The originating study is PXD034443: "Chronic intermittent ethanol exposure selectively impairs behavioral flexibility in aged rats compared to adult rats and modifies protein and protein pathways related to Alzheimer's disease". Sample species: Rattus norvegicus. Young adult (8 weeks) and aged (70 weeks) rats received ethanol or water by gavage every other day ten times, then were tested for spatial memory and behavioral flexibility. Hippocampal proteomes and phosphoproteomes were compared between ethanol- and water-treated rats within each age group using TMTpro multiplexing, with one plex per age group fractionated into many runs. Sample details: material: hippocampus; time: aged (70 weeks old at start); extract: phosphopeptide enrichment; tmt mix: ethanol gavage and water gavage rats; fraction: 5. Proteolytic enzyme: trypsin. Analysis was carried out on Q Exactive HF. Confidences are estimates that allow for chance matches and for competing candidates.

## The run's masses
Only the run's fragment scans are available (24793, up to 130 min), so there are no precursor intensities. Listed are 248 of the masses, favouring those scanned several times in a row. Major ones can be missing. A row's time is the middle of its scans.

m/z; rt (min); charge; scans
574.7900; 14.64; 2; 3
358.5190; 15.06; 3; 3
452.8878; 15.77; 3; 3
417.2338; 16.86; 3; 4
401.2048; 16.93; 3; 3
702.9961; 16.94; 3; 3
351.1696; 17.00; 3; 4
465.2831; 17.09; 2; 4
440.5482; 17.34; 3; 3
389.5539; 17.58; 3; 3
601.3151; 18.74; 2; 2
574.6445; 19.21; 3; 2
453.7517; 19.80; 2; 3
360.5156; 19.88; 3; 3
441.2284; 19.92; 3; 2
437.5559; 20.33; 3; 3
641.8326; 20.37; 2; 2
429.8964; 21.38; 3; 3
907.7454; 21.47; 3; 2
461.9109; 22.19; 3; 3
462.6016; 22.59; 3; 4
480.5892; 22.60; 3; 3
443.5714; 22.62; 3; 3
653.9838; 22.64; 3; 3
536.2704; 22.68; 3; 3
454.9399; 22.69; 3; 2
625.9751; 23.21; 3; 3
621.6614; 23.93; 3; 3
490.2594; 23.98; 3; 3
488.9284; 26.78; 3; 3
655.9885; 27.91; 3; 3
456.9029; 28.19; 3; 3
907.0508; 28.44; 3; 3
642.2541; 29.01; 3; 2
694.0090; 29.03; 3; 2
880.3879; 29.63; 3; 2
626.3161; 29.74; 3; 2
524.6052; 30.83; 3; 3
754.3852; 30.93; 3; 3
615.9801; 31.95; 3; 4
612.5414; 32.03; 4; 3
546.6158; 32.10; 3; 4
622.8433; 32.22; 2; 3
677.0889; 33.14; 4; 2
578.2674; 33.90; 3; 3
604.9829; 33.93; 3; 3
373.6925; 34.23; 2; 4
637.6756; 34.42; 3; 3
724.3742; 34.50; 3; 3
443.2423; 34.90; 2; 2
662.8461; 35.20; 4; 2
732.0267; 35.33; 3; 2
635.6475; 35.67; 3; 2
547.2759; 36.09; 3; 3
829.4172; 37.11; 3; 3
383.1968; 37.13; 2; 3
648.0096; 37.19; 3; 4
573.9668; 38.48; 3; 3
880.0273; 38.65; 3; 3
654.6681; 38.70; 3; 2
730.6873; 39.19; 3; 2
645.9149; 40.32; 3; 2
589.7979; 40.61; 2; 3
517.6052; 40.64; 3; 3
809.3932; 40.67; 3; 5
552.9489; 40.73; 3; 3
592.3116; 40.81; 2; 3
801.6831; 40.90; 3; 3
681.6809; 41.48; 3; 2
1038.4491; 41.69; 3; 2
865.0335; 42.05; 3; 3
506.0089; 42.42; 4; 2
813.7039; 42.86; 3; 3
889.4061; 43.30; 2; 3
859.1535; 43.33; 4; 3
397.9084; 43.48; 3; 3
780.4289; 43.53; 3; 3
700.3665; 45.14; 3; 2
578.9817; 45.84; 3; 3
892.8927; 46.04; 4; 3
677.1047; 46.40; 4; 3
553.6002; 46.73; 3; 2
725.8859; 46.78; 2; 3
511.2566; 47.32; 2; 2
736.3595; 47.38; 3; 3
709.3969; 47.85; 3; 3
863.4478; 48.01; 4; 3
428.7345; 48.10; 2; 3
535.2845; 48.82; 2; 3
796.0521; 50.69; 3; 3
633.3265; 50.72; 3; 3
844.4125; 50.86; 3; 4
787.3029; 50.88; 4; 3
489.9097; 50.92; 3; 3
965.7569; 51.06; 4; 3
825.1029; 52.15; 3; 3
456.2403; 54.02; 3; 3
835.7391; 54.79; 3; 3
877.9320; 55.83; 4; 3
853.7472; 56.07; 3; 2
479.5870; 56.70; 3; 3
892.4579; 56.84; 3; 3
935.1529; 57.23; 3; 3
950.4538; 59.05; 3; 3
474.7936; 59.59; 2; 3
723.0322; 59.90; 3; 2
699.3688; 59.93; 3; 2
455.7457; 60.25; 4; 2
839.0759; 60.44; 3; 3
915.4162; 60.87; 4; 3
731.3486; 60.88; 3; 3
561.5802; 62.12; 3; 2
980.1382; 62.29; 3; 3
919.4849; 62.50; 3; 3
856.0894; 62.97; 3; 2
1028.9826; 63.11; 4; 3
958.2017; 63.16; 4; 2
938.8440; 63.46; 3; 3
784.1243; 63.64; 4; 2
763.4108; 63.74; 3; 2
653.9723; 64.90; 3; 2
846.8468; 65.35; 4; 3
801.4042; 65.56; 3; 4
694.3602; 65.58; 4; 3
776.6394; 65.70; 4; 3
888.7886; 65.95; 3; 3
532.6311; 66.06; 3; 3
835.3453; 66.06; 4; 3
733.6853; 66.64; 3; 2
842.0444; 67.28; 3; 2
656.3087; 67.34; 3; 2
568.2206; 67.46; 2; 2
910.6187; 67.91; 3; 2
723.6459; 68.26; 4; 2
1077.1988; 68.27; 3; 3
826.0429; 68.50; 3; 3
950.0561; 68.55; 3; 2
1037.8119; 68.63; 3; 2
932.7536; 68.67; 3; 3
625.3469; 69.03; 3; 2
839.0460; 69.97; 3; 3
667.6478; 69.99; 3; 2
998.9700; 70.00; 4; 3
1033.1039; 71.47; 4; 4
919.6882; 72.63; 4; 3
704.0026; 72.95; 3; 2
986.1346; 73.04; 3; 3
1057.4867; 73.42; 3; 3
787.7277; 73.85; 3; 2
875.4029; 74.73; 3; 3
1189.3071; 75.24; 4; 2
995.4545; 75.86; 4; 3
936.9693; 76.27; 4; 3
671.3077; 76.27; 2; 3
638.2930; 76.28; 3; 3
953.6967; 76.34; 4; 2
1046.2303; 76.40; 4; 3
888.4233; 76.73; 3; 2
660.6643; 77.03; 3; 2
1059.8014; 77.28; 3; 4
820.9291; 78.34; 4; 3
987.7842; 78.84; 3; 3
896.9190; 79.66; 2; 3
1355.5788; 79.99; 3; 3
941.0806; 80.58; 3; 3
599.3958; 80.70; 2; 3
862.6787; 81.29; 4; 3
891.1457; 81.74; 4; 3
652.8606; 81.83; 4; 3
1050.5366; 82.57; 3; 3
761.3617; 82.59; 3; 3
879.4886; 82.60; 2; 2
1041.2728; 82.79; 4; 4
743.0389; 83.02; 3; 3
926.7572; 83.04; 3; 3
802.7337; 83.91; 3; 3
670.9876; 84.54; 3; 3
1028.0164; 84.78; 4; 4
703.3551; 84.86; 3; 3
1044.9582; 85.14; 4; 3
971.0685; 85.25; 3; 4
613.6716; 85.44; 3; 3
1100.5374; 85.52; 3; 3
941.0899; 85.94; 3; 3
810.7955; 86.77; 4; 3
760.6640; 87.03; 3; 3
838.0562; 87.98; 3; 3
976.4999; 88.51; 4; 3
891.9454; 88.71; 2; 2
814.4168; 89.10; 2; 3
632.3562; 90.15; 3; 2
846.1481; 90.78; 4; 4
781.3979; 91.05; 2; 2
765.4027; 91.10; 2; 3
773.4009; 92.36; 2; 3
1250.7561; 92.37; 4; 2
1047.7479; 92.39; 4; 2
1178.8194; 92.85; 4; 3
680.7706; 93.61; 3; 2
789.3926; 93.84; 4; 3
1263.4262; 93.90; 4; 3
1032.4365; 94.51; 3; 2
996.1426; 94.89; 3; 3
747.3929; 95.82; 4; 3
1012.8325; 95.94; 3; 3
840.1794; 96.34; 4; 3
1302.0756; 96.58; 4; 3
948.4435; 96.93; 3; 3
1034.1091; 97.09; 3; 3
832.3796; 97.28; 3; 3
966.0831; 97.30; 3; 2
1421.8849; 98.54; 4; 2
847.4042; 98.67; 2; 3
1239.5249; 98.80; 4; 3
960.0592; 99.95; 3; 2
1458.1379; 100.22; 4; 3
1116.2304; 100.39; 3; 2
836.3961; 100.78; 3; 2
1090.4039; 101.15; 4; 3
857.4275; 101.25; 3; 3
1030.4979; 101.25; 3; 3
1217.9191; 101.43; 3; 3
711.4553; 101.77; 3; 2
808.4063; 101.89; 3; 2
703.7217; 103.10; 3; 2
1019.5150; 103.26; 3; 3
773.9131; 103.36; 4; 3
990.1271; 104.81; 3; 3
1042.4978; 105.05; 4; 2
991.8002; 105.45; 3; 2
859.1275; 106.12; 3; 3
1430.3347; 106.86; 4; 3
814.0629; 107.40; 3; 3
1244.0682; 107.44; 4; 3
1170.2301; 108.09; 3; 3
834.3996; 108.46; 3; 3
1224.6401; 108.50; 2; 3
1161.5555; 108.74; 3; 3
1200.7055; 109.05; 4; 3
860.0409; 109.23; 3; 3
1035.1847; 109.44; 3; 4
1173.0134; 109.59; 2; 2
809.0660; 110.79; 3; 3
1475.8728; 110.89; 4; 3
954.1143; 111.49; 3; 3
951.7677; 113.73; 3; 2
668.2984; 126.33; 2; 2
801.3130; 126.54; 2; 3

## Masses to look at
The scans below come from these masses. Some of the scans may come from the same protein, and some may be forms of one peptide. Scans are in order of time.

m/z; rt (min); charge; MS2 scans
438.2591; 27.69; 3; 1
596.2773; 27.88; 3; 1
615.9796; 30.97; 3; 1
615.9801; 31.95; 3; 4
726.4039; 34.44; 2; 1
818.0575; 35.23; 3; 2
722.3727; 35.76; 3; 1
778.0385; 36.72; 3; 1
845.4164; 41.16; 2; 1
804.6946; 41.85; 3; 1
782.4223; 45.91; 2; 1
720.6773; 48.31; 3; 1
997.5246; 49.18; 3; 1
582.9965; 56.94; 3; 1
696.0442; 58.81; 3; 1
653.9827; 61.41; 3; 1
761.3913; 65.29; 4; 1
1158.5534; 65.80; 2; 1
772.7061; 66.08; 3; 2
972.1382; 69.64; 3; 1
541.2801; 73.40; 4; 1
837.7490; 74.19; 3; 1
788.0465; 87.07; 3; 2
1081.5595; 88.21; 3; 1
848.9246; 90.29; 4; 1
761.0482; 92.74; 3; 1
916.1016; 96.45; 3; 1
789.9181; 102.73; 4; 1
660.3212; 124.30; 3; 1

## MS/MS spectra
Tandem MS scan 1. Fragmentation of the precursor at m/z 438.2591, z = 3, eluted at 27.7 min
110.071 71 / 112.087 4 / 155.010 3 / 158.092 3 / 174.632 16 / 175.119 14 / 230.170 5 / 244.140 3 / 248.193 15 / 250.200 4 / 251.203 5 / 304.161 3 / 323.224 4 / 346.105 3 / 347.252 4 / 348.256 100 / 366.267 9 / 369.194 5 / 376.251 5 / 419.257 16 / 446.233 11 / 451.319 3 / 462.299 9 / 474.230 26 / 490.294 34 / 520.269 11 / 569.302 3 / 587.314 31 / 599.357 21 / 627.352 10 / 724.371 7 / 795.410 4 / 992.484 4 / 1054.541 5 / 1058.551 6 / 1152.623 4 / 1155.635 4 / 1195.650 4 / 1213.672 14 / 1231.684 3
What each peak is: nothing assigned
Assignment: no confident match

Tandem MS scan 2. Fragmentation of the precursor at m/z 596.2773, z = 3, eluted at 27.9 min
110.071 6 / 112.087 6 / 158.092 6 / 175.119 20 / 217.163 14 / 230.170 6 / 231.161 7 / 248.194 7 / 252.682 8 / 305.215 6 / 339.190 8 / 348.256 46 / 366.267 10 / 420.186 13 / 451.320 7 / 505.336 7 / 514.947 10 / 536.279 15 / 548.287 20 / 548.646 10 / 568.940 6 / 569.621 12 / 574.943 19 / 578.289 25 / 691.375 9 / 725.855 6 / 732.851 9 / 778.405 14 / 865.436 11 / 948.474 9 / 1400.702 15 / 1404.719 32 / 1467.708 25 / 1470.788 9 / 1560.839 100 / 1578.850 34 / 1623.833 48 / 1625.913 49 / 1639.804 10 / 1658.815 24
What each peak is: 175.12 -> y1, 578.29 -> y6, 691.38 -> y7, 778.41 -> y8, 865.44 -> y9, 231.16 -> b1^2, 158.09 -> y1-NH3, 948.47 -> y10-CH4SO, 339.19 -> b3-H3PO4^2, 574.94 -> parent-CH4SO^3, 112.09 -> imm R-NH3, 305.22 -> intact tag
Assignment: [TMTpro]-RM[Oxidation]S[Phospho]M[Oxidation]SSISASSAR
P(correct): 0.90
Source protein: Serine/threonine-protein kinase 32C (Stk32c, D4A3D9)

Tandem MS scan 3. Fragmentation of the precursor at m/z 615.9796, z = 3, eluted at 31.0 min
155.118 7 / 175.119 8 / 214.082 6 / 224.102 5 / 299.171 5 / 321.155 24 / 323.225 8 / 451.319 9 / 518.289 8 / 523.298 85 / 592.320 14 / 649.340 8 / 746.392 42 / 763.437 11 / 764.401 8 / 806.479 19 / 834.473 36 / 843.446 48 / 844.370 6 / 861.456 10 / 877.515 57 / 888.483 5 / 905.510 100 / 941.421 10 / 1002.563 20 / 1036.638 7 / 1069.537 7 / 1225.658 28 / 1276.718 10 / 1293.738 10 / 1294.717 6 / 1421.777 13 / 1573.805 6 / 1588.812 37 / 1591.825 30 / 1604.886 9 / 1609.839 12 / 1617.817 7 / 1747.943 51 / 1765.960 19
What each peak is: 175.12 -> y1, 523.30 -> y5, 844.37 -> y8, 941.42 -> y9, 763.44 -> b5, 834.47 -> b6, 905.51 -> b7, 1002.56 -> b8, 592.32 -> y6-H3PO4, 649.34 -> y7-H3PO4, 746.39 -> y8-H3PO4, 843.45 -> y9-H3PO4, 888.48 -> b7-NH3, 1225.66 -> b11-H3PO4, 806.48 -> a6, 877.52 -> a7
Assignment: [TMTpro]-RGSSAAAPPGS[Phospho]PPPGR
P(correct): 0.99
Source protein: Serine/threonine-protein kinase 32C (Stk32c, D4A3D9)

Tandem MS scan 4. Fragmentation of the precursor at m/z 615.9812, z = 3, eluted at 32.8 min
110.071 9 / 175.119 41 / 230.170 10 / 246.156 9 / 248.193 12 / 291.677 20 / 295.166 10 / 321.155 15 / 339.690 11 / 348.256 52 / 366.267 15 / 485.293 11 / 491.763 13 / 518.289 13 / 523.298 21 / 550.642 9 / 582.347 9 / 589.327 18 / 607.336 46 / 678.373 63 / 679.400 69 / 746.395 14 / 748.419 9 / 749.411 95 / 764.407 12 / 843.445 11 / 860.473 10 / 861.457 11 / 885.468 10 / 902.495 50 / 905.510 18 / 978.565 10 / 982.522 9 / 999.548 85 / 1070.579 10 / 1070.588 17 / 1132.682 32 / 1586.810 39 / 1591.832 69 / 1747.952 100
Same precursor as scan 3, but 2 min later. Recurring here: scan 3's b7, y1 and y5.
What each peak is: 175.12 -> y1, 523.30 -> y5, 905.51 -> b7, 746.40 -> y8-H3PO4, 843.45 -> y9-H3PO4
Assignment: [TMTpro]-RGSSAAAPPGS[Phospho]PPPGR
P(correct): 0.85
Source protein: Serine/threonine-protein kinase 32C (Stk32c, D4A3D9)

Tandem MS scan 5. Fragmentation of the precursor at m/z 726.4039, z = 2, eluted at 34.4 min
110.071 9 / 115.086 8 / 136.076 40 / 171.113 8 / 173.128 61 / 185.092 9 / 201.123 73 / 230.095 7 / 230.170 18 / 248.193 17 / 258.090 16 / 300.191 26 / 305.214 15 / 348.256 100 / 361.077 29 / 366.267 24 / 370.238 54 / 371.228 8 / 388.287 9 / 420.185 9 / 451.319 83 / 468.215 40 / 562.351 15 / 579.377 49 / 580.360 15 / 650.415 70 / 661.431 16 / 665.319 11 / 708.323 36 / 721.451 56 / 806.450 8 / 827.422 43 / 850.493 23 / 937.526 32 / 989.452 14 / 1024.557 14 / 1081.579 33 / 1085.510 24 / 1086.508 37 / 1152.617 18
What each peak is: 451.32 -> y1, 579.38 -> y2, 650.42 -> y3, 721.45 -> y4, 850.49 -> y5, 937.53 -> y6, 1024.56 -> y7, 1081.58 -> y8, 1152.62 -> y9, 201.12 -> b2, 300.19 -> b3, 371.23 -> b4, 562.35 -> y2-NH3, 173.13 -> a2, 171.11 -> internal VA, 305.21 -> intact tag
Assignment: TVVAGSSEAAQK[TMTpro]
P(correct): 0.99
Source protein: Putative hydrolase DDAH2 (Ddah2, Q6MG60)

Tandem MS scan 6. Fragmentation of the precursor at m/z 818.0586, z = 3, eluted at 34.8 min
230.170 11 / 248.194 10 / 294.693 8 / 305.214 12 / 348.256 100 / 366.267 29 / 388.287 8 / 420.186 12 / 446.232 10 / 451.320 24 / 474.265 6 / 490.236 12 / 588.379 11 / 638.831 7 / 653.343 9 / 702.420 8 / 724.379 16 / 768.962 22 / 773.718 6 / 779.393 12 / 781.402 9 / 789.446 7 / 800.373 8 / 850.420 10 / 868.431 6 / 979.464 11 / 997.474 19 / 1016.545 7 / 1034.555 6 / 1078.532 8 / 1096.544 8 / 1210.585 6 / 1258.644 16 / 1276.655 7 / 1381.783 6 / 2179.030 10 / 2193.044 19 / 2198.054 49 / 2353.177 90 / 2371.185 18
What each peak is: 451.32 -> y1, 588.38 -> y2, 294.69 -> y2^2, 702.42 -> y3, 789.45 -> y4, 474.27 -> y6^2, 653.34 -> b4, 724.38 -> b5, 781.40 -> b6, 868.43 -> b7, 997.47 -> b8, 1096.54 -> b9, 1210.59 -> b11, 1016.55 -> y7-H3PO4, 1258.64 -> y10-H3PO4, 850.42 -> b7-H2O, 979.46 -> b8-H2O, 1078.53 -> b9-H2O, 305.21 -> intact tag
Assignment: [TMTpro]-SSSSAGSEVGGQS[Phospho]TGSNHK[TMTpro]
P(correct): 0.75
Runners-up: [TMTpro]-SSSSAGS[Phospho]EVGGQSTGSNHK[TMTpro], probability 0.15; [TMTpro]-SSSSAGSEVGGQST[Phospho]GSNHK[TMTpro], probability 0.05
Source protein: Trinucleotide repeat containing adaptor 6B (Tnrc6b, A0A0G2K6R0)

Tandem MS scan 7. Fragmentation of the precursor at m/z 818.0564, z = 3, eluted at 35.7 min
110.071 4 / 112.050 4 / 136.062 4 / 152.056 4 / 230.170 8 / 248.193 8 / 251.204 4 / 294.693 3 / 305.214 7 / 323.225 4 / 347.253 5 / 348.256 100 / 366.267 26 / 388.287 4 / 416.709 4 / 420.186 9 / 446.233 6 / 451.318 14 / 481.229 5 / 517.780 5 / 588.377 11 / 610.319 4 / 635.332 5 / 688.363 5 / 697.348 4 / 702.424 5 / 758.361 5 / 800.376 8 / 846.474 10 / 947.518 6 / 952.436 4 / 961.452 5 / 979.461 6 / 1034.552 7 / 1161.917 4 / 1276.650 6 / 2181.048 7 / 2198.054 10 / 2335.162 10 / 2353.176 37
What each peak is: 451.32 -> y1, 588.38 -> y2, 294.69 -> y2^2, 702.42 -> y3, 846.47 -> y5, 947.52 -> y6, 1034.55 -> y7, 517.78 -> y7^2, 610.32 -> y9^2, 1276.65 -> y10, 688.36 -> y11^2, 635.33 -> b4-H3PO4, 979.46 -> b8-H3PO4, 952.44 -> b18-H3PO4^2, 110.07 -> imm H, 305.21 -> intact tag
Assignment: [TMTpro]-SSSS[Phospho]AGSEVGGQSTGSNHK[TMTpro]
P(correct): 0.30
Runners-up: [TMTpro]-SS[Phospho]SSAGSEVGGQSTGSNHK[TMTpro], probability 0.20; [TMTpro]-SSS[Phospho]SAGSEVGGQSTGSNHK[TMTpro], probability 0.20; [TMTpro]-SSSSAGS[Phospho]EVGGQSTGSNHK[TMTpro], probability 0.15
Source protein: Trinucleotide repeat containing adaptor 6B (Tnrc6b, A0A0G2K6R0)

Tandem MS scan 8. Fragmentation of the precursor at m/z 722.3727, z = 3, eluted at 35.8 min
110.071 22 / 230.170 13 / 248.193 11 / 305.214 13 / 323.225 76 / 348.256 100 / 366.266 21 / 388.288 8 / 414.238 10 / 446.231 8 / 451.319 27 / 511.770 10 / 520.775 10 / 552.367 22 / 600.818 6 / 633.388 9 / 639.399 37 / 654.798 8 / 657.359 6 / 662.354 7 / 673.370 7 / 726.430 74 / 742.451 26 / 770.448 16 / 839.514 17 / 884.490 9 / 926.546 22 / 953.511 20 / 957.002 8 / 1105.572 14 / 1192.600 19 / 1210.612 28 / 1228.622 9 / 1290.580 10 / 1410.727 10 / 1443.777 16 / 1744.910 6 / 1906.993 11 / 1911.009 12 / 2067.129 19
What each peak is: 451.32 -> y1, 552.37 -> y2, 639.40 -> y3, 726.43 -> y4, 839.51 -> y5, 926.55 -> y6, 633.39 -> b3, 770.45 -> b4, 414.24 -> b5^2, 884.49 -> b6, 953.51 -> b7-H3PO4, 520.78 -> b8-H3PO4^2, 1228.62 -> b10-H3PO4, 654.80 -> b10-H2O^2, 742.45 -> a4, 110.07 -> imm H, 305.21 -> intact tag
Assignment: [TMTpro]-ISQHGGS[Phospho]STSLSSTK[TMTpro]
P(correct): 0.55
Runners-up: [TMTpro]-ISQHGGSS[Phospho]TSLSSTK[TMTpro], probability 0.40
Source protein: Serine/threonine-protein kinase DCLK1 (Dclk1, A0A8I5ZWQ8)

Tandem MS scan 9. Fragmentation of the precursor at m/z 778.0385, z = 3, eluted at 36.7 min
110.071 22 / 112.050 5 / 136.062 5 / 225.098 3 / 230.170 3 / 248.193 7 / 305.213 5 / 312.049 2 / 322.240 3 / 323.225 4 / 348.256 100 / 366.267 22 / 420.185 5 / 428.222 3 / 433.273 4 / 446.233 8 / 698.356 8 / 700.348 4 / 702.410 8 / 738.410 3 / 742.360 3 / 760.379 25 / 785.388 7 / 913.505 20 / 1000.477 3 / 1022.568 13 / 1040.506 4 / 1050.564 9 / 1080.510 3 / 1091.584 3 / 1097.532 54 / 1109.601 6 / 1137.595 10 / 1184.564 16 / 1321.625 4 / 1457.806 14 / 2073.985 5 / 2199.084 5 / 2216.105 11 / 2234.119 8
What each peak is: 698.36 -> y6, 785.39 -> y7, 1000.48 -> y9, 1097.53 -> y10, 1184.56 -> y11, 1321.63 -> y12, 433.27 -> b1, 1080.51 -> y10-NH3, 702.41 -> b4-H3PO4, 913.51 -> b6-H3PO4, 1050.56 -> b7-H3PO4, 1137.60 -> b8-H3PO4, 110.07 -> imm H, 305.21 -> intact tag
Assignment: [TMTpro]-QLSS[Phospho]PNHSPSQSPNQSPR
P(correct): 0.65
Runners-up: [TMTpro]-QLS[Phospho]SPNHSPSQSPNQSPR, probability 0.25
Source protein: Formin 2 (Fmn2, A0A8I6GLS8)

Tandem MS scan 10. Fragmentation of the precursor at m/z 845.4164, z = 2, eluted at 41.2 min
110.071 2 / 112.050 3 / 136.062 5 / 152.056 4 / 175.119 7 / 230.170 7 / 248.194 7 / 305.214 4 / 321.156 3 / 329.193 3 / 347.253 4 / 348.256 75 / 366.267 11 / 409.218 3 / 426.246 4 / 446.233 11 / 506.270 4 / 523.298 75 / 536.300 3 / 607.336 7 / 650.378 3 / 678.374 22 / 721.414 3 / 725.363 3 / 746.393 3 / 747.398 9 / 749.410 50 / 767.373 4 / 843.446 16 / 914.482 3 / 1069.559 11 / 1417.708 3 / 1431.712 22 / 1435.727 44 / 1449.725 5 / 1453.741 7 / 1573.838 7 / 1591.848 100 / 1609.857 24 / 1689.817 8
Compared with scan 3, the neutral mass is about 156.10 Da lighter. Shared peaks include scan 3's y1 and y5. Moved by the same mass: scan 3's b5 to 607.34 (b4 here), b6 to 678.37 (b5 here), b7 to 749.41 (b6 here).
What each peak is: 175.12 -> y1, 329.19 -> y3, 426.25 -> y4, 523.30 -> y5, 536.30 -> b3, 607.34 -> b4, 678.37 -> b5, 749.41 -> b6, 409.22 -> y4-NH3, 506.27 -> y5-NH3, 746.39 -> y8-H3PO4, 843.45 -> y9-H3PO4, 914.48 -> y10-H3PO4, 1069.56 -> b10-H3PO4, 650.38 -> a5, 721.41 -> a6, 1689.82 -> parent, 305.21 -> intact tag
Assignment: [TMTpro]-GSSAAAPPGS[Phospho]PPPGR
P(correct): 0.99
Source protein: Serine/threonine-protein kinase 32C (Stk32c, D4A3D9)

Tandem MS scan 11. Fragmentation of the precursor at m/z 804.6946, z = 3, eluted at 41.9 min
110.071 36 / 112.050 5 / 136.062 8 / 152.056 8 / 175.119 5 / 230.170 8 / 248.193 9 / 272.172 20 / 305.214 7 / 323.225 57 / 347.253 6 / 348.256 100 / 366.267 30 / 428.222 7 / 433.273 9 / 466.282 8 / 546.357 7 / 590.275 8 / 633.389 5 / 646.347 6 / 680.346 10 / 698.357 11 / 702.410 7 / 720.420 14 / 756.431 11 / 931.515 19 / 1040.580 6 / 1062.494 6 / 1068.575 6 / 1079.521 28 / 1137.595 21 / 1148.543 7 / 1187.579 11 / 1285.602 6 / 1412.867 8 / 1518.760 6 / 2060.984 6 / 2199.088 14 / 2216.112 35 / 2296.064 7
What each peak is: 175.12 -> y1, 272.17 -> y2, 698.36 -> y6, 433.27 -> b1, 546.36 -> b2, 633.39 -> b3, 720.42 -> b4, 931.52 -> b6, 1068.58 -> b7, 680.35 -> y6-H2O, 1079.52 -> y10-H3PO4, 702.41 -> b4-H2O, 1137.60 -> b8-H3PO4, 1040.58 -> a7, 110.07 -> imm H, 305.21 -> intact tag
Assignment: [TMTpro]-QLSSPNHS[Phospho]PSQS[Phospho]PNQSPR
P(correct): 0.75
Runners-up: [TMTpro]-QLSSPNHS[Phospho]PSQSPNQS[Phospho]PR, probability 0.15; [TMTpro]-QLSSPNHS[Phospho]PS[Phospho]QSPNQSPR, probability 0.10
Source protein: Formin 2 (Fmn2, A0A8I6GLS8)

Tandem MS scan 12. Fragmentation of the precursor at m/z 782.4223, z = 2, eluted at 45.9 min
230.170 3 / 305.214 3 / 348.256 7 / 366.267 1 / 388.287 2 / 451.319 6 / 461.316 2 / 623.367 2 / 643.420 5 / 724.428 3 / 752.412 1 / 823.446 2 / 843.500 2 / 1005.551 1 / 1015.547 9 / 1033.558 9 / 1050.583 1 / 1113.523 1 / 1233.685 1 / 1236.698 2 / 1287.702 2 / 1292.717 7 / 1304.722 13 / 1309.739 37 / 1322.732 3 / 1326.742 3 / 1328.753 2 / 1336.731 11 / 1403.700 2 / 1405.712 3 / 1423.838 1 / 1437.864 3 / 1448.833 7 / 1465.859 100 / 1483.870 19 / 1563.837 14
What each peak is: 451.32 -> y1, 623.37 -> y3, 752.41 -> y4, 823.45 -> y5, 461.32 -> b1, 1113.52 -> b7, 1005.55 -> y7-H3PO4, 643.42 -> b3-H3PO4, 843.50 -> b5-H3PO4, 1015.55 -> b7-H3PO4, 1563.84 -> parent, 305.21 -> intact tag
Assignment: [TMTpro]-RLS[Phospho]AEGDK[TMTpro]
P(correct): 0.90
Source protein: Zinc finger, SWIM-type containing 8 (Zswim8, A0A8I6B124)

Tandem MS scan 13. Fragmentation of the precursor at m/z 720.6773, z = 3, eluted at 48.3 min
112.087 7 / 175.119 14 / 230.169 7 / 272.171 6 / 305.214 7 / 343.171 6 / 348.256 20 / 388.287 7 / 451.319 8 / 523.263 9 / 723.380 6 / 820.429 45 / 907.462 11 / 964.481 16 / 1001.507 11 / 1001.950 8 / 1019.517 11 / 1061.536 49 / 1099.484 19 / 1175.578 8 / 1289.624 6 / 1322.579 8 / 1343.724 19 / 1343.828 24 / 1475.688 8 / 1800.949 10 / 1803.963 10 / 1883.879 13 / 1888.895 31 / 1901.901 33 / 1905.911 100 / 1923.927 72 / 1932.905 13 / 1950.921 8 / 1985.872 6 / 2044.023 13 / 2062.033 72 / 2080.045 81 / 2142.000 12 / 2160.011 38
What each peak is: 175.12 -> y1, 523.26 -> y4, 723.38 -> y6, 820.43 -> y7, 907.46 -> y8, 964.48 -> y9, 1061.54 -> y10, 1175.58 -> y11, 1289.62 -> y12, 1475.69 -> y14, 343.17 -> b3^2, 1099.48 -> b7, 1001.51 -> b7-H3PO4, 1322.58 -> b10-H2O, 2160.01 -> parent, 112.09 -> imm R-NH3, 305.21 -> intact tag
Assignment: [TMTpro]-GRS[Phospho]GENNPGSPTVSNFR
P(correct): 0.99
Source protein: RCG26937 (rCG_26937, A6HLR5)

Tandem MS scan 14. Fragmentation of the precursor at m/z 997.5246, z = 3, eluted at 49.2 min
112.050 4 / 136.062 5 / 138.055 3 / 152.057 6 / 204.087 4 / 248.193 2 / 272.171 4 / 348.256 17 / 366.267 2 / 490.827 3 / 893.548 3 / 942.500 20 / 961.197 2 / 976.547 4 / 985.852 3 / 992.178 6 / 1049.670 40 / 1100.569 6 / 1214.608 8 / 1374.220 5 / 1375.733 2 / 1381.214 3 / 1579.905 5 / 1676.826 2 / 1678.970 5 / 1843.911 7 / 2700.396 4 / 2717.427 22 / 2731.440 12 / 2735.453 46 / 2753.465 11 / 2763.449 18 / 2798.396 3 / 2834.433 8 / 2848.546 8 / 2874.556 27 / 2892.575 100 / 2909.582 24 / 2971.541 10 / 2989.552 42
What each peak is: 272.17 -> y2, 942.50 -> y9, 1100.57 -> y11, 1214.61 -> y12, 1843.91 -> y19, 490.83 -> b3^2, 1049.67 -> b4-H3PO4, 1579.91 -> b10-H3PO4, 1678.97 -> b11-H3PO4
Assignment: [TMTpro]-RSK[TMTpro]S[Phospho]PASTSSVNGTPGSQLSTPR
P(correct): 0.85
Source protein: Serine/threonine-protein kinase DCLK1 (Dclk1, A0A8I5ZWQ8)

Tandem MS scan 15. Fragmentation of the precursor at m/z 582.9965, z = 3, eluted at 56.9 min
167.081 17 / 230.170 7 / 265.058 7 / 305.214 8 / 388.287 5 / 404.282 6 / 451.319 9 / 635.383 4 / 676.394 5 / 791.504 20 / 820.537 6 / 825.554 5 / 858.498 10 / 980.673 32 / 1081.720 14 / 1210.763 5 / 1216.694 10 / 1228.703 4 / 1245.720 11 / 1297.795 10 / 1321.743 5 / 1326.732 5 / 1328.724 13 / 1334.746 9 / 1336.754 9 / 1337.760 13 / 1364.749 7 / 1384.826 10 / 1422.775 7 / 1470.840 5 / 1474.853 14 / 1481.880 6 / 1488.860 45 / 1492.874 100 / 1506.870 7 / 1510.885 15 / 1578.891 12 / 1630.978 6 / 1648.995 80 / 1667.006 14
What each peak is: 451.32 -> y1, 791.50 -> y4, 404.28 -> b1, 676.39 -> b5, 1245.72 -> y10-H3PO4, 858.50 -> b7-H3PO4, 305.21 -> intact tag
Assignment: [TMTpro]-VSGAGLS[Phospho]PSRK[TMTpro]
P(correct): 0.90
Source protein: Tankyrase 1 binding protein 1 (Tnks1bp1, D3ZF26)

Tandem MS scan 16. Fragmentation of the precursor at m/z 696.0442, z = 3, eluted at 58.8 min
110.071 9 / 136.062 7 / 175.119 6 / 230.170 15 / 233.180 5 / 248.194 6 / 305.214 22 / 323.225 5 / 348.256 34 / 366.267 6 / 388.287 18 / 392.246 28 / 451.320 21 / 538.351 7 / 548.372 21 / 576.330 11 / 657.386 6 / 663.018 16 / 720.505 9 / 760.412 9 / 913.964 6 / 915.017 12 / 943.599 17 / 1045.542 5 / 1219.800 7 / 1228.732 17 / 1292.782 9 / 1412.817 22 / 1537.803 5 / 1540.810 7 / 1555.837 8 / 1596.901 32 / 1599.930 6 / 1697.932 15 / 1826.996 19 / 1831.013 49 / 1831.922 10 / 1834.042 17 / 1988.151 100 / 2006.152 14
What each peak is: 451.32 -> y1, 720.51 -> y3, 392.25 -> b1, 576.33 -> b3, 760.41 -> b5, 1045.54 -> b8, 943.60 -> y6-H3PO4, 1228.73 -> y9-H3PO4, 1412.82 -> y11-H3PO4, 1596.90 -> y13-H3PO4, 305.21 -> intact tag
Assignment: [TMTpro]-SPSPSPTSPGS[Phospho]LRK[TMTpro]
P(correct): 0.85
Source protein: Serine/threonine-protein kinase DCLK1 (Dclk1, A0A8I5ZWQ8)

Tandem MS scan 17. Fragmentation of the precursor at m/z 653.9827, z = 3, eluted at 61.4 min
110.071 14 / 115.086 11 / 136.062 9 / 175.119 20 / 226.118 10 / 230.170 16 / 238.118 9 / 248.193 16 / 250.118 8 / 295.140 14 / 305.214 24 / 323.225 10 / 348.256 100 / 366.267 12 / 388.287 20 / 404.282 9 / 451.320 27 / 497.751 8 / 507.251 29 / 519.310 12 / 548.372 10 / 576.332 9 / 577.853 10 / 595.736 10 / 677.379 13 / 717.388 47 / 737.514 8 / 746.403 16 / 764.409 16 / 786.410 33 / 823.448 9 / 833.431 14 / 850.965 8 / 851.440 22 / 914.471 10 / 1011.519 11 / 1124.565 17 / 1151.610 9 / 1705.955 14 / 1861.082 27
What each peak is: 175.12 -> y1, 507.25 -> y5, 717.39 -> y7, 404.28 -> b1, 519.31 -> b2, 576.33 -> b3, 677.38 -> b4, 764.41 -> b5, 851.44 -> b6, 786.41 -> y8-H3PO4, 914.47 -> y9-H3PO4, 1011.52 -> y10-H3PO4, 746.40 -> b5-H2O, 833.43 -> b6-H2O, 823.45 -> a6, 305.21 -> intact tag
Assignment: [TMTpro]-VN[Deamidated]GTSSPQS[Phospho]PLSTSGR
P(correct): 0.90
Source protein: Protein phosphatase 1, regulatory subunit 13B (Ppp1r13b, A0ABK0LM46)

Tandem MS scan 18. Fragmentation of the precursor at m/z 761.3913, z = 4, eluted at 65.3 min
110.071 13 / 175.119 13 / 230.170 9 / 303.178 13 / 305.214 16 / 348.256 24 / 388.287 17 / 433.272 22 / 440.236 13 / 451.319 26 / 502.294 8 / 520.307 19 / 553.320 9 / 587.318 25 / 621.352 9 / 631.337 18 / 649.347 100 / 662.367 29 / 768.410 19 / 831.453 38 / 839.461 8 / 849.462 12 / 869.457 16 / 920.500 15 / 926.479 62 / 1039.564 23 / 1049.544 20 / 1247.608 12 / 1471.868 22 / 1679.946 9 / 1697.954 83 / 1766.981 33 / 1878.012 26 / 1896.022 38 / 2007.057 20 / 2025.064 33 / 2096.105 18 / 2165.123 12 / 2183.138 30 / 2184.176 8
What each peak is: 175.12 -> y1, 303.18 -> y2, 440.24 -> y3, 553.32 -> y4, 768.41 -> y6, 869.46 -> y7, 926.48 -> y8, 1039.56 -> y9, 1471.87 -> y10, 1697.95 -> y12, 433.27 -> b1, 520.31 -> b2, 649.35 -> b3, 849.46 -> b5, 920.50 -> b6, 1049.54 -> b7, 1679.95 -> y12-H2O, 1766.98 -> y13-H3PO4, 1896.02 -> y14-H3PO4, 2025.06 -> y15-H3PO4, 2096.11 -> y16-H3PO4, 2183.14 -> y17-H3PO4, 502.29 -> b2-H2O, 631.34 -> b3-H2O, 831.45 -> b5-H2O, 1247.61 -> b9-H3PO4, 621.35 -> a3, 110.07 -> imm H, 305.21 -> intact tag
Assignment: [TMTpro]-QSELSAEES[Phospho]PEK[TMTpro]LGTSQLHQR
P(correct): 0.99
Source protein: Coiled-coil domain-containing protein 93 (Ccdc93, Q5BJT7)

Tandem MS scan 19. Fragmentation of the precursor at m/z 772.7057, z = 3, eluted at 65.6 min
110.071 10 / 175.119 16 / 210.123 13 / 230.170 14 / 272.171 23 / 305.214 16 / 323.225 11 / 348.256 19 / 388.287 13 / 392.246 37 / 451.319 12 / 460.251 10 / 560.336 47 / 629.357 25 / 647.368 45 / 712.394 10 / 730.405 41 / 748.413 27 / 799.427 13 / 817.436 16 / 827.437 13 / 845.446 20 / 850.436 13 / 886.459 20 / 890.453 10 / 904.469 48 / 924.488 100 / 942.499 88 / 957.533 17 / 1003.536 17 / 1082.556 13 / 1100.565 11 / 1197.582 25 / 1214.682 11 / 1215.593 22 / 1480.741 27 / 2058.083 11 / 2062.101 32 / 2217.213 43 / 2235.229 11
Compared with scan 14, this peptide measures about 674.46 Da lighter. Shared peaks include scan 14's y2, y9 and y11.
What each peak is: 175.12 -> y1, 272.17 -> y2, 460.25 -> y4, 845.45 -> y8, 942.50 -> y9, 1100.57 -> y11, 1215.59 -> y12, 392.25 -> b1, 560.34 -> b3, 647.37 -> b4, 748.41 -> b5, 827.44 -> y8-H2O, 924.49 -> y9-H2O, 1082.56 -> y11-H2O, 1197.58 -> y12-H2O, 629.36 -> b4-H2O, 730.41 -> b5-H2O, 817.44 -> b6-H2O, 904.47 -> b7-H3PO4, 1003.54 -> b8-H3PO4, 305.21 -> intact tag
Assignment: [TMTpro]-SPASTSS[Phospho]VN[Deamidated]GTPGSQLSTPR
P(correct): 0.90
Source protein: Serine/threonine-protein kinase DCLK1 (Dclk1, A0A8I5ZWQ8)

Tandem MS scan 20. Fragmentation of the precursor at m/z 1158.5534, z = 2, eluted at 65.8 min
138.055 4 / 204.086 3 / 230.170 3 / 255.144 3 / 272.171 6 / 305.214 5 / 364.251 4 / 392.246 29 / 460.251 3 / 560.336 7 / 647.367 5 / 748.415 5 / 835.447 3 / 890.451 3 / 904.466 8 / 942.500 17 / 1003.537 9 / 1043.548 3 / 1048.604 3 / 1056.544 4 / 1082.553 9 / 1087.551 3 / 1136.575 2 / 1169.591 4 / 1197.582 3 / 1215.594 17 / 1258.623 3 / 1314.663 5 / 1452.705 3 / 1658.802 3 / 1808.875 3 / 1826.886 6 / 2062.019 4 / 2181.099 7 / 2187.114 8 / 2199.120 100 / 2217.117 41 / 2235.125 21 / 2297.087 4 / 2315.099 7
Same neutral mass as scan 19, in a different charge state and at about the same time. A modification may sit on another residue here, which would move the fragments between the two sites. Recurring here: that scan's b1, b3, b4, b5, y2, y4 and y9.
What each peak is: 272.17 -> y2, 460.25 -> y4, 942.50 -> y9, 392.25 -> b1, 560.34 -> b3, 647.37 -> b4, 748.42 -> b5, 835.45 -> b6, 1136.58 -> b9, 255.14 -> y2-NH3, 1082.55 -> y11-H3PO4, 1197.58 -> y12-H3PO4, 1658.80 -> y17-H3PO4, 1826.89 -> y19-H3PO4, 904.47 -> b7-H2O, 1003.54 -> b8-H2O, 364.25 -> a1, 305.21 -> intact tag
Assignment: [TMTpro]-SPASTSSVN[Deamidated]GT[Phospho]PGSQLSTPR
P(correct): 0.90
Source protein: Serine/threonine-protein kinase DCLK1 (Dclk1, A0A8I5ZWQ8)

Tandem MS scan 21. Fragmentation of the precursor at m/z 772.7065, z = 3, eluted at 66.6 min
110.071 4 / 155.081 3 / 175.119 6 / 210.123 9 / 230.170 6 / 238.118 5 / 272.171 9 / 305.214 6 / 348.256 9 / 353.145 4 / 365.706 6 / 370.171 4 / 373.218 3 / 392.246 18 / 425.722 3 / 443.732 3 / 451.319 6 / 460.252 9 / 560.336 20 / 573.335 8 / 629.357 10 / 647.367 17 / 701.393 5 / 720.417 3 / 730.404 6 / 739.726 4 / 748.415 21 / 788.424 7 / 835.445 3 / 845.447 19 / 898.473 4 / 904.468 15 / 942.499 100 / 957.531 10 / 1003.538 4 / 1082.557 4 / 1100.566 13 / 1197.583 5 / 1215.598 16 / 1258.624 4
Same precursor as scan 19. Recurring here: that scan's b5, y1, y2, y4, y8, y9, y11 and y12.
What each peak is: 175.12 -> y1, 272.17 -> y2, 373.22 -> y3, 460.25 -> y4, 573.34 -> y5, 701.39 -> y6, 788.42 -> y7, 845.45 -> y8, 942.50 -> y9, 1100.57 -> y11, 1215.60 -> y12, 392.25 -> b1, 560.34 -> b3, 647.37 -> b4, 748.42 -> b5, 835.45 -> b6, 1082.56 -> y11-H2O, 1197.58 -> y12-H2O, 629.36 -> b4-H2O, 730.40 -> b5-H2O, 904.47 -> b7-H3PO4, 1003.54 -> b8-H3PO4, 720.42 -> a5, 155.08 -> internal PG, 370.17 -> internal PGSQ, 305.21 -> intact tag
Assignment: [TMTpro]-SPASTSS[Phospho]VN[Deamidated]GTPGSQLSTPR
P(correct): 0.90
Source protein: Serine/threonine-protein kinase DCLK1 (Dclk1, A0A8I5ZWQ8)

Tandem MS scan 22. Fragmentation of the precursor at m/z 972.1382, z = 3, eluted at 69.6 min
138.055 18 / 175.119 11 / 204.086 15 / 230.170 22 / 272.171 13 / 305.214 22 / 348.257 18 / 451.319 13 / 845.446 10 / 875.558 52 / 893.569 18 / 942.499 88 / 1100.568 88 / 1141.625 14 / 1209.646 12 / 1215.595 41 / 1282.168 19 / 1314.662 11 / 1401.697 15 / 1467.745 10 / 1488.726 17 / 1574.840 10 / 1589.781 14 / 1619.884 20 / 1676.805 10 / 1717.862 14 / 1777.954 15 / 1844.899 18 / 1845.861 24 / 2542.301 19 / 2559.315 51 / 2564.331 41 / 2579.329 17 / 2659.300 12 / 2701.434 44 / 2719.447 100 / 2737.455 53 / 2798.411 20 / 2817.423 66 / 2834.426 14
What each peak is: 175.12 -> y1, 272.17 -> y2, 845.45 -> y8, 942.50 -> y9, 1100.57 -> y11, 893.57 -> b3-H3PO4, 1141.63 -> b5-H2O, 305.21 -> intact tag
Assignment: [TMTpro]-SK[TMTpro]S[Phospho]PAS[Phospho]TSSVNGTPGSQLSTPR
P(correct): 0.25
Runners-up: [TMTpro]-SK[TMTpro]S[Phospho]PASTSS[Phospho]VNGTPGSQLSTPR, probability 0.20; [TMTpro]-SK[TMTpro]S[Phospho]PASTS[Phospho]SVNGTPGSQLSTPR, probability 0.15; [TMTpro]-SK[TMTpro]S[Phospho]PAST[Phospho]SSVNGTPGSQLSTPR, probability 0.10
Source protein: Serine/threonine-protein kinase DCLK1 (Dclk1, A0A8I5ZWQ8), if the peptide is right

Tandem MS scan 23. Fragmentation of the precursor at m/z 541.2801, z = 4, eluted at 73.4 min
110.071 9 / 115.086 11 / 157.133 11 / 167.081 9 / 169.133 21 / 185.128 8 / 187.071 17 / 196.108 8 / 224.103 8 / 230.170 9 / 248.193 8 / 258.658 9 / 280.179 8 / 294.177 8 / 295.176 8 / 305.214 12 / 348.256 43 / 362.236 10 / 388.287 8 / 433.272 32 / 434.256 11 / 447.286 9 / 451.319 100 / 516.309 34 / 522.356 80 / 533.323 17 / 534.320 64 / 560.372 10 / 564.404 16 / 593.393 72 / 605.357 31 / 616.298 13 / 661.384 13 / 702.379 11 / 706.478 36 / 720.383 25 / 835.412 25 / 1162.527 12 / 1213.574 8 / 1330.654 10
What each peak is: 451.32 -> y1, 522.36 -> y2, 593.39 -> y3, 706.48 -> y4, 362.24 -> b1, 433.27 -> b2, 534.32 -> b3, 605.36 -> b4, 720.38 -> b5, 835.41 -> b6, 516.31 -> b3-H2O, 702.38 -> b5-H2O, 1162.53 -> b11-H3PO4, 157.13 -> internal LA-CO, 185.13 -> internal LA, 187.07 -> internal AD, 305.21 -> intact tag
Assignment: [TMTpro]-GATADDSGGGS[Phospho]PVLAAK[TMTpro]
P(correct): 0.75
Runners-up: [TMTpro]-GATADDS[Phospho]GGGSPVLAAK[TMTpro], probability 0.20
Source protein: Formin 2 (Fmn2, A0A8I6GLS8)

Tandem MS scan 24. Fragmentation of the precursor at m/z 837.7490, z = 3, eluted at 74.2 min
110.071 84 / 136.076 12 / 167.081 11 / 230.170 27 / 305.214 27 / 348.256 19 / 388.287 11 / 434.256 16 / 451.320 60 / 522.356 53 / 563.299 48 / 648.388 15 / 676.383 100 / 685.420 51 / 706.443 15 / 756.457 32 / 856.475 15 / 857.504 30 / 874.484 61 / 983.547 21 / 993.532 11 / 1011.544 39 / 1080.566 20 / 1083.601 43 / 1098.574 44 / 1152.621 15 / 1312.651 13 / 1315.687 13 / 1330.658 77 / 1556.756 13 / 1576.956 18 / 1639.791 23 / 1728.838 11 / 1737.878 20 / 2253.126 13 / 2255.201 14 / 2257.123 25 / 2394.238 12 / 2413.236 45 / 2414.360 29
What each peak is: 451.32 -> y1, 522.36 -> y2, 685.42 -> y3, 756.46 -> y4, 857.50 -> y5, 1083.60 -> y7, 434.26 -> b1, 563.30 -> b2, 676.38 -> b3, 874.48 -> b5, 1011.54 -> b6, 1098.57 -> b7, 1152.62 -> y8-H3PO4, 1315.69 -> y9-H3PO4, 1737.88 -> y13-H3PO4, 856.48 -> b5-H2O, 993.53 -> b6-H2O, 1080.57 -> b7-H2O, 1330.66 -> b9-H3PO4, 1556.76 -> b11-H3PO4, 1728.84 -> b13-H3PO4, 648.39 -> a3, 983.55 -> a6, 110.07 -> imm H, 136.08 -> imm Y, 305.21 -> intact tag
Assignment: [TMTpro]-EEIPTHSYS[Phospho]PETAYAK[TMTpro]
P(correct): 0.99
Source protein: Transmembrane protein 135 (Tmem135, Q5U4F4)

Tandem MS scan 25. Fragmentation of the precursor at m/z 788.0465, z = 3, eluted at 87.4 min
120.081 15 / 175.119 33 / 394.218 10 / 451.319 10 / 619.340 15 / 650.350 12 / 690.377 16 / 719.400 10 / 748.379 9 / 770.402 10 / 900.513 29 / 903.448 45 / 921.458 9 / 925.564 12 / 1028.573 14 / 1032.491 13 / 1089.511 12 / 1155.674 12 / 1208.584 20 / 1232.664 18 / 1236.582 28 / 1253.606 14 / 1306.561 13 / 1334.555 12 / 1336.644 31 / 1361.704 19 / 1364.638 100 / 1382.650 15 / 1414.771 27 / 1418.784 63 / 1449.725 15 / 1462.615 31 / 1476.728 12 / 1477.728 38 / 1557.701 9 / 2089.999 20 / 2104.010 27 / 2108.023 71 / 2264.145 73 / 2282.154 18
What each peak is: 175.12 -> y1, 619.34 -> y5, 690.38 -> y6, 394.22 -> y7^2, 900.51 -> y8, 1028.57 -> y9, 1232.66 -> y11, 1361.70 -> y12, 1476.73 -> y13, 719.40 -> b3, 1334.56 -> b8, 1462.62 -> b9, 770.40 -> y7-NH3, 903.45 -> b5-H3PO4, 1032.49 -> b6-H3PO4, 1089.51 -> b7-H3PO4, 1236.58 -> b8-H3PO4, 1364.64 -> b9-H3PO4, 1477.73 -> b10-H3PO4, 1557.70 -> b10-H2O, 1306.56 -> a8, 120.08 -> imm F
Assignment: [TMTpro]-REES[Phospho]DEGFQIPATITER
P(correct): 0.99
Source protein: Serine/threonine-protein kinase DCLK1 (Dclk1, A0A8I5ZWQ8)

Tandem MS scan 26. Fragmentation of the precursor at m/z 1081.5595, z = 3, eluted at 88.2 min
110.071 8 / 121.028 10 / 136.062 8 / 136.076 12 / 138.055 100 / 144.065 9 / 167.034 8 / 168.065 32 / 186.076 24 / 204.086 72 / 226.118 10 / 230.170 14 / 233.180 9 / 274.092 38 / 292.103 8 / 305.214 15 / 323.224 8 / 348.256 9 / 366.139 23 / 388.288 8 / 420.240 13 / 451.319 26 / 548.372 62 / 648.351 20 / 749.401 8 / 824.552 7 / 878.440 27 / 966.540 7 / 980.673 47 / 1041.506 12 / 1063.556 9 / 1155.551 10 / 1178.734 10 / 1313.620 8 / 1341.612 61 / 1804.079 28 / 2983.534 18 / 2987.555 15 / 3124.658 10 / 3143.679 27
What each peak is: 451.32 -> y1, 980.67 -> y3, 420.24 -> b1, 648.35 -> b3, 749.40 -> b4, 878.44 -> b5, 1041.51 -> b6, 1155.55 -> b7, 1341.61 -> b9, 1178.73 -> y5-H3PO4, 1804.08 -> y11-H3PO4, 1313.62 -> a9, 136.08 -> imm Y, 305.21 -> intact tag
Assignment: [TMTpro]-DIDTEYNGEPQSSILES[Phospho]PK[TMTpro]K[TMTpro]
P(correct): 0.90
Runners-up: [TMTpro]-DIDTEYNGEPQS[Phospho]SILESPK[TMTpro]K[TMTpro], probability 0.05; [TMTpro]-DIDTEYNGEPQSS[Phospho]ILESPK[TMTpro]K[TMTpro], probability 0.05
Source protein: Formin 2 (Fmn2, A0A8I6GLS8)

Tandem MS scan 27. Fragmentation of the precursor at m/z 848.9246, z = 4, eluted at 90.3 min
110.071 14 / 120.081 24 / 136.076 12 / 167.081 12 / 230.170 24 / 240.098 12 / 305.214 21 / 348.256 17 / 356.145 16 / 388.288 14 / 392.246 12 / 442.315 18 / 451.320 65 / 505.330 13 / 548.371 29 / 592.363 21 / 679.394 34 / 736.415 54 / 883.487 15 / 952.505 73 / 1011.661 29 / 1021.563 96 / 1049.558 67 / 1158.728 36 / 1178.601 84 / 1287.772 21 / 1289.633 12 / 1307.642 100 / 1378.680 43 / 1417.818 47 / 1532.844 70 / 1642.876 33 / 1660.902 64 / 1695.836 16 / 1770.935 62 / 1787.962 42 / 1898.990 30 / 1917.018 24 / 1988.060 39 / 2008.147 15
What each peak is: 451.32 -> y1, 442.32 -> y2^2, 1417.82 -> y6, 1532.84 -> y7, 1660.90 -> y8, 1917.02 -> y10, 1988.06 -> y11, 392.25 -> b1, 505.33 -> b2, 592.36 -> b3, 679.39 -> b4, 736.42 -> b5, 883.49 -> b6, 1770.94 -> y9-H2O, 952.51 -> b7-H3PO4, 1049.56 -> b8-H3PO4, 1178.60 -> b9-H3PO4, 1307.64 -> b10-H3PO4, 1378.68 -> b11-H3PO4, 356.15 -> internal PEE, 120.08 -> imm F, 305.21 -> intact tag
Assignment: [TMTpro]-SLSSGFS[Phospho]PEEAQQQDEEFEK[TMTpro]K[TMTpro]
P(correct): 0.99
Source protein: Tankyrase 1 binding protein 1 (Tnks1bp1, D3ZF26)

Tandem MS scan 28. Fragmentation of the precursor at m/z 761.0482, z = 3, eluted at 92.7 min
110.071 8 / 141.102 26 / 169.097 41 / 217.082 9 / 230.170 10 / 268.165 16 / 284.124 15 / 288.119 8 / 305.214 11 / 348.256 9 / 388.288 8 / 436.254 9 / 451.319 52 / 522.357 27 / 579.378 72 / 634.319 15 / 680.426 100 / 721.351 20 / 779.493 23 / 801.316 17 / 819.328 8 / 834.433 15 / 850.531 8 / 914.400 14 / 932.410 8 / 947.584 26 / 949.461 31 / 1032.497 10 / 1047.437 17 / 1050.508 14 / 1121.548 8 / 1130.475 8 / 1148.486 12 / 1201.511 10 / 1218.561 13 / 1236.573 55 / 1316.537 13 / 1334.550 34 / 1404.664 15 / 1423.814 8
What each peak is: 451.32 -> y1, 522.36 -> y2, 579.38 -> y3, 680.43 -> y4, 779.49 -> y5, 850.53 -> y6, 947.58 -> y7, 436.25 -> b1, 819.33 -> b4, 932.41 -> b5, 1047.44 -> b6, 1148.49 -> b7, 1334.55 -> b9, 634.32 -> b3-H3PO4, 721.35 -> b4-H3PO4, 801.32 -> b4-H2O, 834.43 -> b5-H3PO4, 914.40 -> b5-H2O, 949.46 -> b6-H3PO4, 1050.51 -> b7-H3PO4, 1130.48 -> b7-H2O, 1121.55 -> b8-H3PO4, 1201.51 -> b8-H2O, 1236.57 -> b9-H3PO4, 1316.54 -> b9-H2O, 1404.66 -> b11-H3PO4, 141.10 -> internal PA-CO, 169.10 -> internal PA, 217.08 -> internal ES, 268.17 -> internal PAV, 284.12 -> internal ADP, 288.12 -> internal DTA, 305.21 -> intact tag
Assignment: [TMTpro]-MS[Phospho]ESLDTADPAVTGAK[TMTpro]
P(correct): 0.99
Source protein: Ras-related protein Rab-3A (Rab3a, P63012)

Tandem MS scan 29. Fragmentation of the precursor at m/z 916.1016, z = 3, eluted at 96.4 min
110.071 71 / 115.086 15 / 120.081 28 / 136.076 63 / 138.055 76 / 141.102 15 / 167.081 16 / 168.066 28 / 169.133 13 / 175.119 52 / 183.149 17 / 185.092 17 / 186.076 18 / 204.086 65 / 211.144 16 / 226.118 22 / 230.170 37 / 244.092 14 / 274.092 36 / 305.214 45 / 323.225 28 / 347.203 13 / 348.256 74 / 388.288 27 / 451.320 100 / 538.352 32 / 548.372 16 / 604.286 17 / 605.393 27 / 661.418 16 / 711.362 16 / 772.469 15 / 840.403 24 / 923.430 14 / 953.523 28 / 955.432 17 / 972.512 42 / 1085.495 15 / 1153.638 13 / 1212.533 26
What each peak is: 175.12 -> y1, 347.20 -> y3, 711.36 -> b3, 840.40 -> b4, 955.43 -> b5, 1212.53 -> b7, 136.08 -> imm Y, 305.21 -> intact tag
Assignment: [TMTpro]-ENYEDQEPLAGQES[Phospho]PITLATR picked at isotope +1
P(correct): 0.70
Source protein: Tankyrase 1 binding protein 1 (Tnks1bp1, D3ZF26), if the peptide is right

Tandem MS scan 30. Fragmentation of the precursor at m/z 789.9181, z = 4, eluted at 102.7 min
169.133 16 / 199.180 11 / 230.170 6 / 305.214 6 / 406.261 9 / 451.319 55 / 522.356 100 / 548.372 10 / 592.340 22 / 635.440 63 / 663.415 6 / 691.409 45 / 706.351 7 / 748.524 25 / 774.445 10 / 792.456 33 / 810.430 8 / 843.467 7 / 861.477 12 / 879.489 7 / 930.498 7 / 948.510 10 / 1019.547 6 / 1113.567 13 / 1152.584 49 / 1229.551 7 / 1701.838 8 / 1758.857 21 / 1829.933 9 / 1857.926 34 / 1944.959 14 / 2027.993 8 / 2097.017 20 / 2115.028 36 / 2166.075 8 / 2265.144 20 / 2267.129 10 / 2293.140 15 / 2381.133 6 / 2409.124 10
What each peak is: 451.32 -> y1, 522.36 -> y2, 635.44 -> y3, 748.52 -> y4, 406.26 -> b1, 592.34 -> b2, 691.41 -> b3, 792.46 -> b4, 879.49 -> b5, 1152.58 -> b8, 1701.84 -> b13, 1758.86 -> b14, 1857.93 -> b15, 1944.96 -> b16, 2409.12 -> b20, 774.45 -> b4-H2O, 948.51 -> b6-H2O, 1019.55 -> b7-H2O, 2027.99 -> b17-H2O, 2115.03 -> b18-H3PO4, 663.42 -> a3, 1829.93 -> a15, 2381.13 -> a20, 305.21 -> intact tag
Assignment: [TMTpro]-TWVTSSADPVSEHGVSTS[Phospho]PVLLAK[TMTpro]
P(correct): 0.75
Runners-up: [TMTpro]-TWVTSSADPVSEHGVST[Phospho]SPVLLAK[TMTpro], probability 0.15; [TMTpro]-TWVTSSADPVSEHGVS[Phospho]TSPVLLAK[TMTpro], probability 0.10
Source protein: Tankyrase 1 binding protein 1 (Tnks1bp1, D3ZF26)

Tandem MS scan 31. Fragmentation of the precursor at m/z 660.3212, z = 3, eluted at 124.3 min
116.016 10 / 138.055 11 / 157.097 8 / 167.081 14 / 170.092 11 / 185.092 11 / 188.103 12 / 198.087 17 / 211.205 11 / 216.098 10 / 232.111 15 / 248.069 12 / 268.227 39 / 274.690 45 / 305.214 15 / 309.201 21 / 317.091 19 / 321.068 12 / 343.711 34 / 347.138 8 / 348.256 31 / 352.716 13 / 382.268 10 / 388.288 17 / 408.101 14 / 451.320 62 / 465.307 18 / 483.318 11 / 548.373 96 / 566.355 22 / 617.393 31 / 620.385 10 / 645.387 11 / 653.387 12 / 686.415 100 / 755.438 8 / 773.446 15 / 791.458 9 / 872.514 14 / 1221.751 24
What each peak is: nothing assigned
Assignment: no confident match

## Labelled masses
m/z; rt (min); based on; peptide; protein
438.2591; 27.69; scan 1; unknown; -
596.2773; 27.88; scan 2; [TMTpro]-RM[Oxidation]S[Phospho]M[Oxidation]SSISASSAR; Stk32c
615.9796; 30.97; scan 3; [TMTpro]-RGSSAAAPPGS[Phospho]PPPGR; Stk32c
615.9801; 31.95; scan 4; [TMTpro]-RGSSAAAPPGS[Phospho]PPPGR; Stk32c
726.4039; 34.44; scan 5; TVVAGSSEAAQK[TMTpro]; Ddah2
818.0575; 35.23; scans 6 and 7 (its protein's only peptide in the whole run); [TMTpro]-SSSSAGSEVGGQS[Phospho]TGSNHK[TMTpro] (site uncertain); Tnrc6b (rests on one peptide)
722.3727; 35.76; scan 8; [TMTpro]-ISQHGGS[Phospho]STSLSSTK[TMTpro] (site uncertain); Dclk1
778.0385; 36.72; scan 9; [TMTpro]-QLSS[Phospho]PNHSPSQSPNQSPR (site uncertain); Fmn2
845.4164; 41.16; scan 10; [TMTpro]-GSSAAAPPGS[Phospho]PPPGR; Stk32c
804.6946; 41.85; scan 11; [TMTpro]-QLSSPNHS[Phospho]PSQS[Phospho]PNQSPR (site uncertain); Fmn2
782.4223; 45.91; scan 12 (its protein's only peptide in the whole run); [TMTpro]-RLS[Phospho]AEGDK[TMTpro]; Zswim8 (rests on one peptide)
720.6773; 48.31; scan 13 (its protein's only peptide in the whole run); [TMTpro]-GRS[Phospho]GENNPGSPTVSNFR; RCG26937 (A6HLR5) (rests on one peptide)
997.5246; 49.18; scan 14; [TMTpro]-RSK[TMTpro]S[Phospho]PASTSSVNGTPGSQLSTPR; Dclk1
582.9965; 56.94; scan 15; [TMTpro]-VSGAGLS[Phospho]PSRK[TMTpro]; Tnks1bp1
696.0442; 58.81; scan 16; [TMTpro]-SPSPSPTSPGS[Phospho]LRK[TMTpro]; Dclk1
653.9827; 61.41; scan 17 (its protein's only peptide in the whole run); [TMTpro]-VN[Deamidated]GTSSPQS[Phospho]PLSTSGR; Ppp1r13b (rests on one peptide)
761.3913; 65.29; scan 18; [TMTpro]-QSELSAEES[Phospho]PEK[TMTpro]LGTSQLHQR; Ccdc93
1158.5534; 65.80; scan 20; [TMTpro]-SPASTSSVN[Deamidated]GT[Phospho]PGSQLSTPR; Dclk1
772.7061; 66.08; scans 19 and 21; [TMTpro]-SPASTSS[Phospho]VN[Deamidated]GTPGSQLSTPR; Dclk1
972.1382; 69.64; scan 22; [TMTpro]-SK[TMTpro]S[Phospho]PAS[Phospho]TSSVNGTPGSQLSTPR (only a guess); Dclk1, if the peptide is right
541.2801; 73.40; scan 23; [TMTpro]-GATADDSGGGS[Phospho]PVLAAK[TMTpro] (site uncertain); Fmn2
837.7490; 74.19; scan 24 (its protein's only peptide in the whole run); [TMTpro]-EEIPTHSYS[Phospho]PETAYAK[TMTpro]; Tmem135 (rests on one peptide)
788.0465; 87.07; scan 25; [TMTpro]-REES[Phospho]DEGFQIPATITER; Dclk1
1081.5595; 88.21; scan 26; [TMTpro]-DIDTEYNGEPQSSILES[Phospho]PK[TMTpro]K[TMTpro] (site uncertain); Fmn2
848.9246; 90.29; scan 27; [TMTpro]-SLSSGFS[Phospho]PEEAQQQDEEFEK[TMTpro]K[TMTpro]; Tnks1bp1
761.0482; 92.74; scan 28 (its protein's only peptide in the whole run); [TMTpro]-MS[Phospho]ESLDTADPAVTGAK[TMTpro]; Rab3a (rests on one peptide)
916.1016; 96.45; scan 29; [TMTpro]-ENYEDQEPLAGQES[Phospho]PITLATR picked at isotope +1 (uncertain); Tnks1bp1, if the peptide is right
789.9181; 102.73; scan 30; [TMTpro]-TWVTSSADPVSEHGVSTS[Phospho]PVLLAK[TMTpro] (site uncertain); Tnks1bp1
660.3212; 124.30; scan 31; unknown; -

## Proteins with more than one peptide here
- Scans 2, 3, 4 and 10: 3 peptides of Serine/threonine-protein kinase 32C (Stk32c, D4A3D9). These scans cover residues 8-23 and 67-79 of its 499 residues.
- Scans 8, 14, 16, 19, 20, 21 and 25: 5 peptides of Serine/threonine-protein kinase DCLK1 (Dclk1, A0A8I5ZWQ8). These scans cover residues 304-326, 330-343, 346-360 and 389-405 of its 756 residues. Scan 22 may belong here too.
- Scans 9, 11, 23 and 26: 3 peptides of Formin 2 (Fmn2, A0A8I6GLS8). These scans cover residues 409-426, 490-506 and 624-643 of its 1592 residues.
- Scans 15, 27 and 30: 3 peptides of Tankyrase 1 binding protein 1 (Tnks1bp1, D3ZF26). These scans cover residues 264-287, 968-988 and 1119-1129 of its 1705 residues. Scan 29 may belong here too.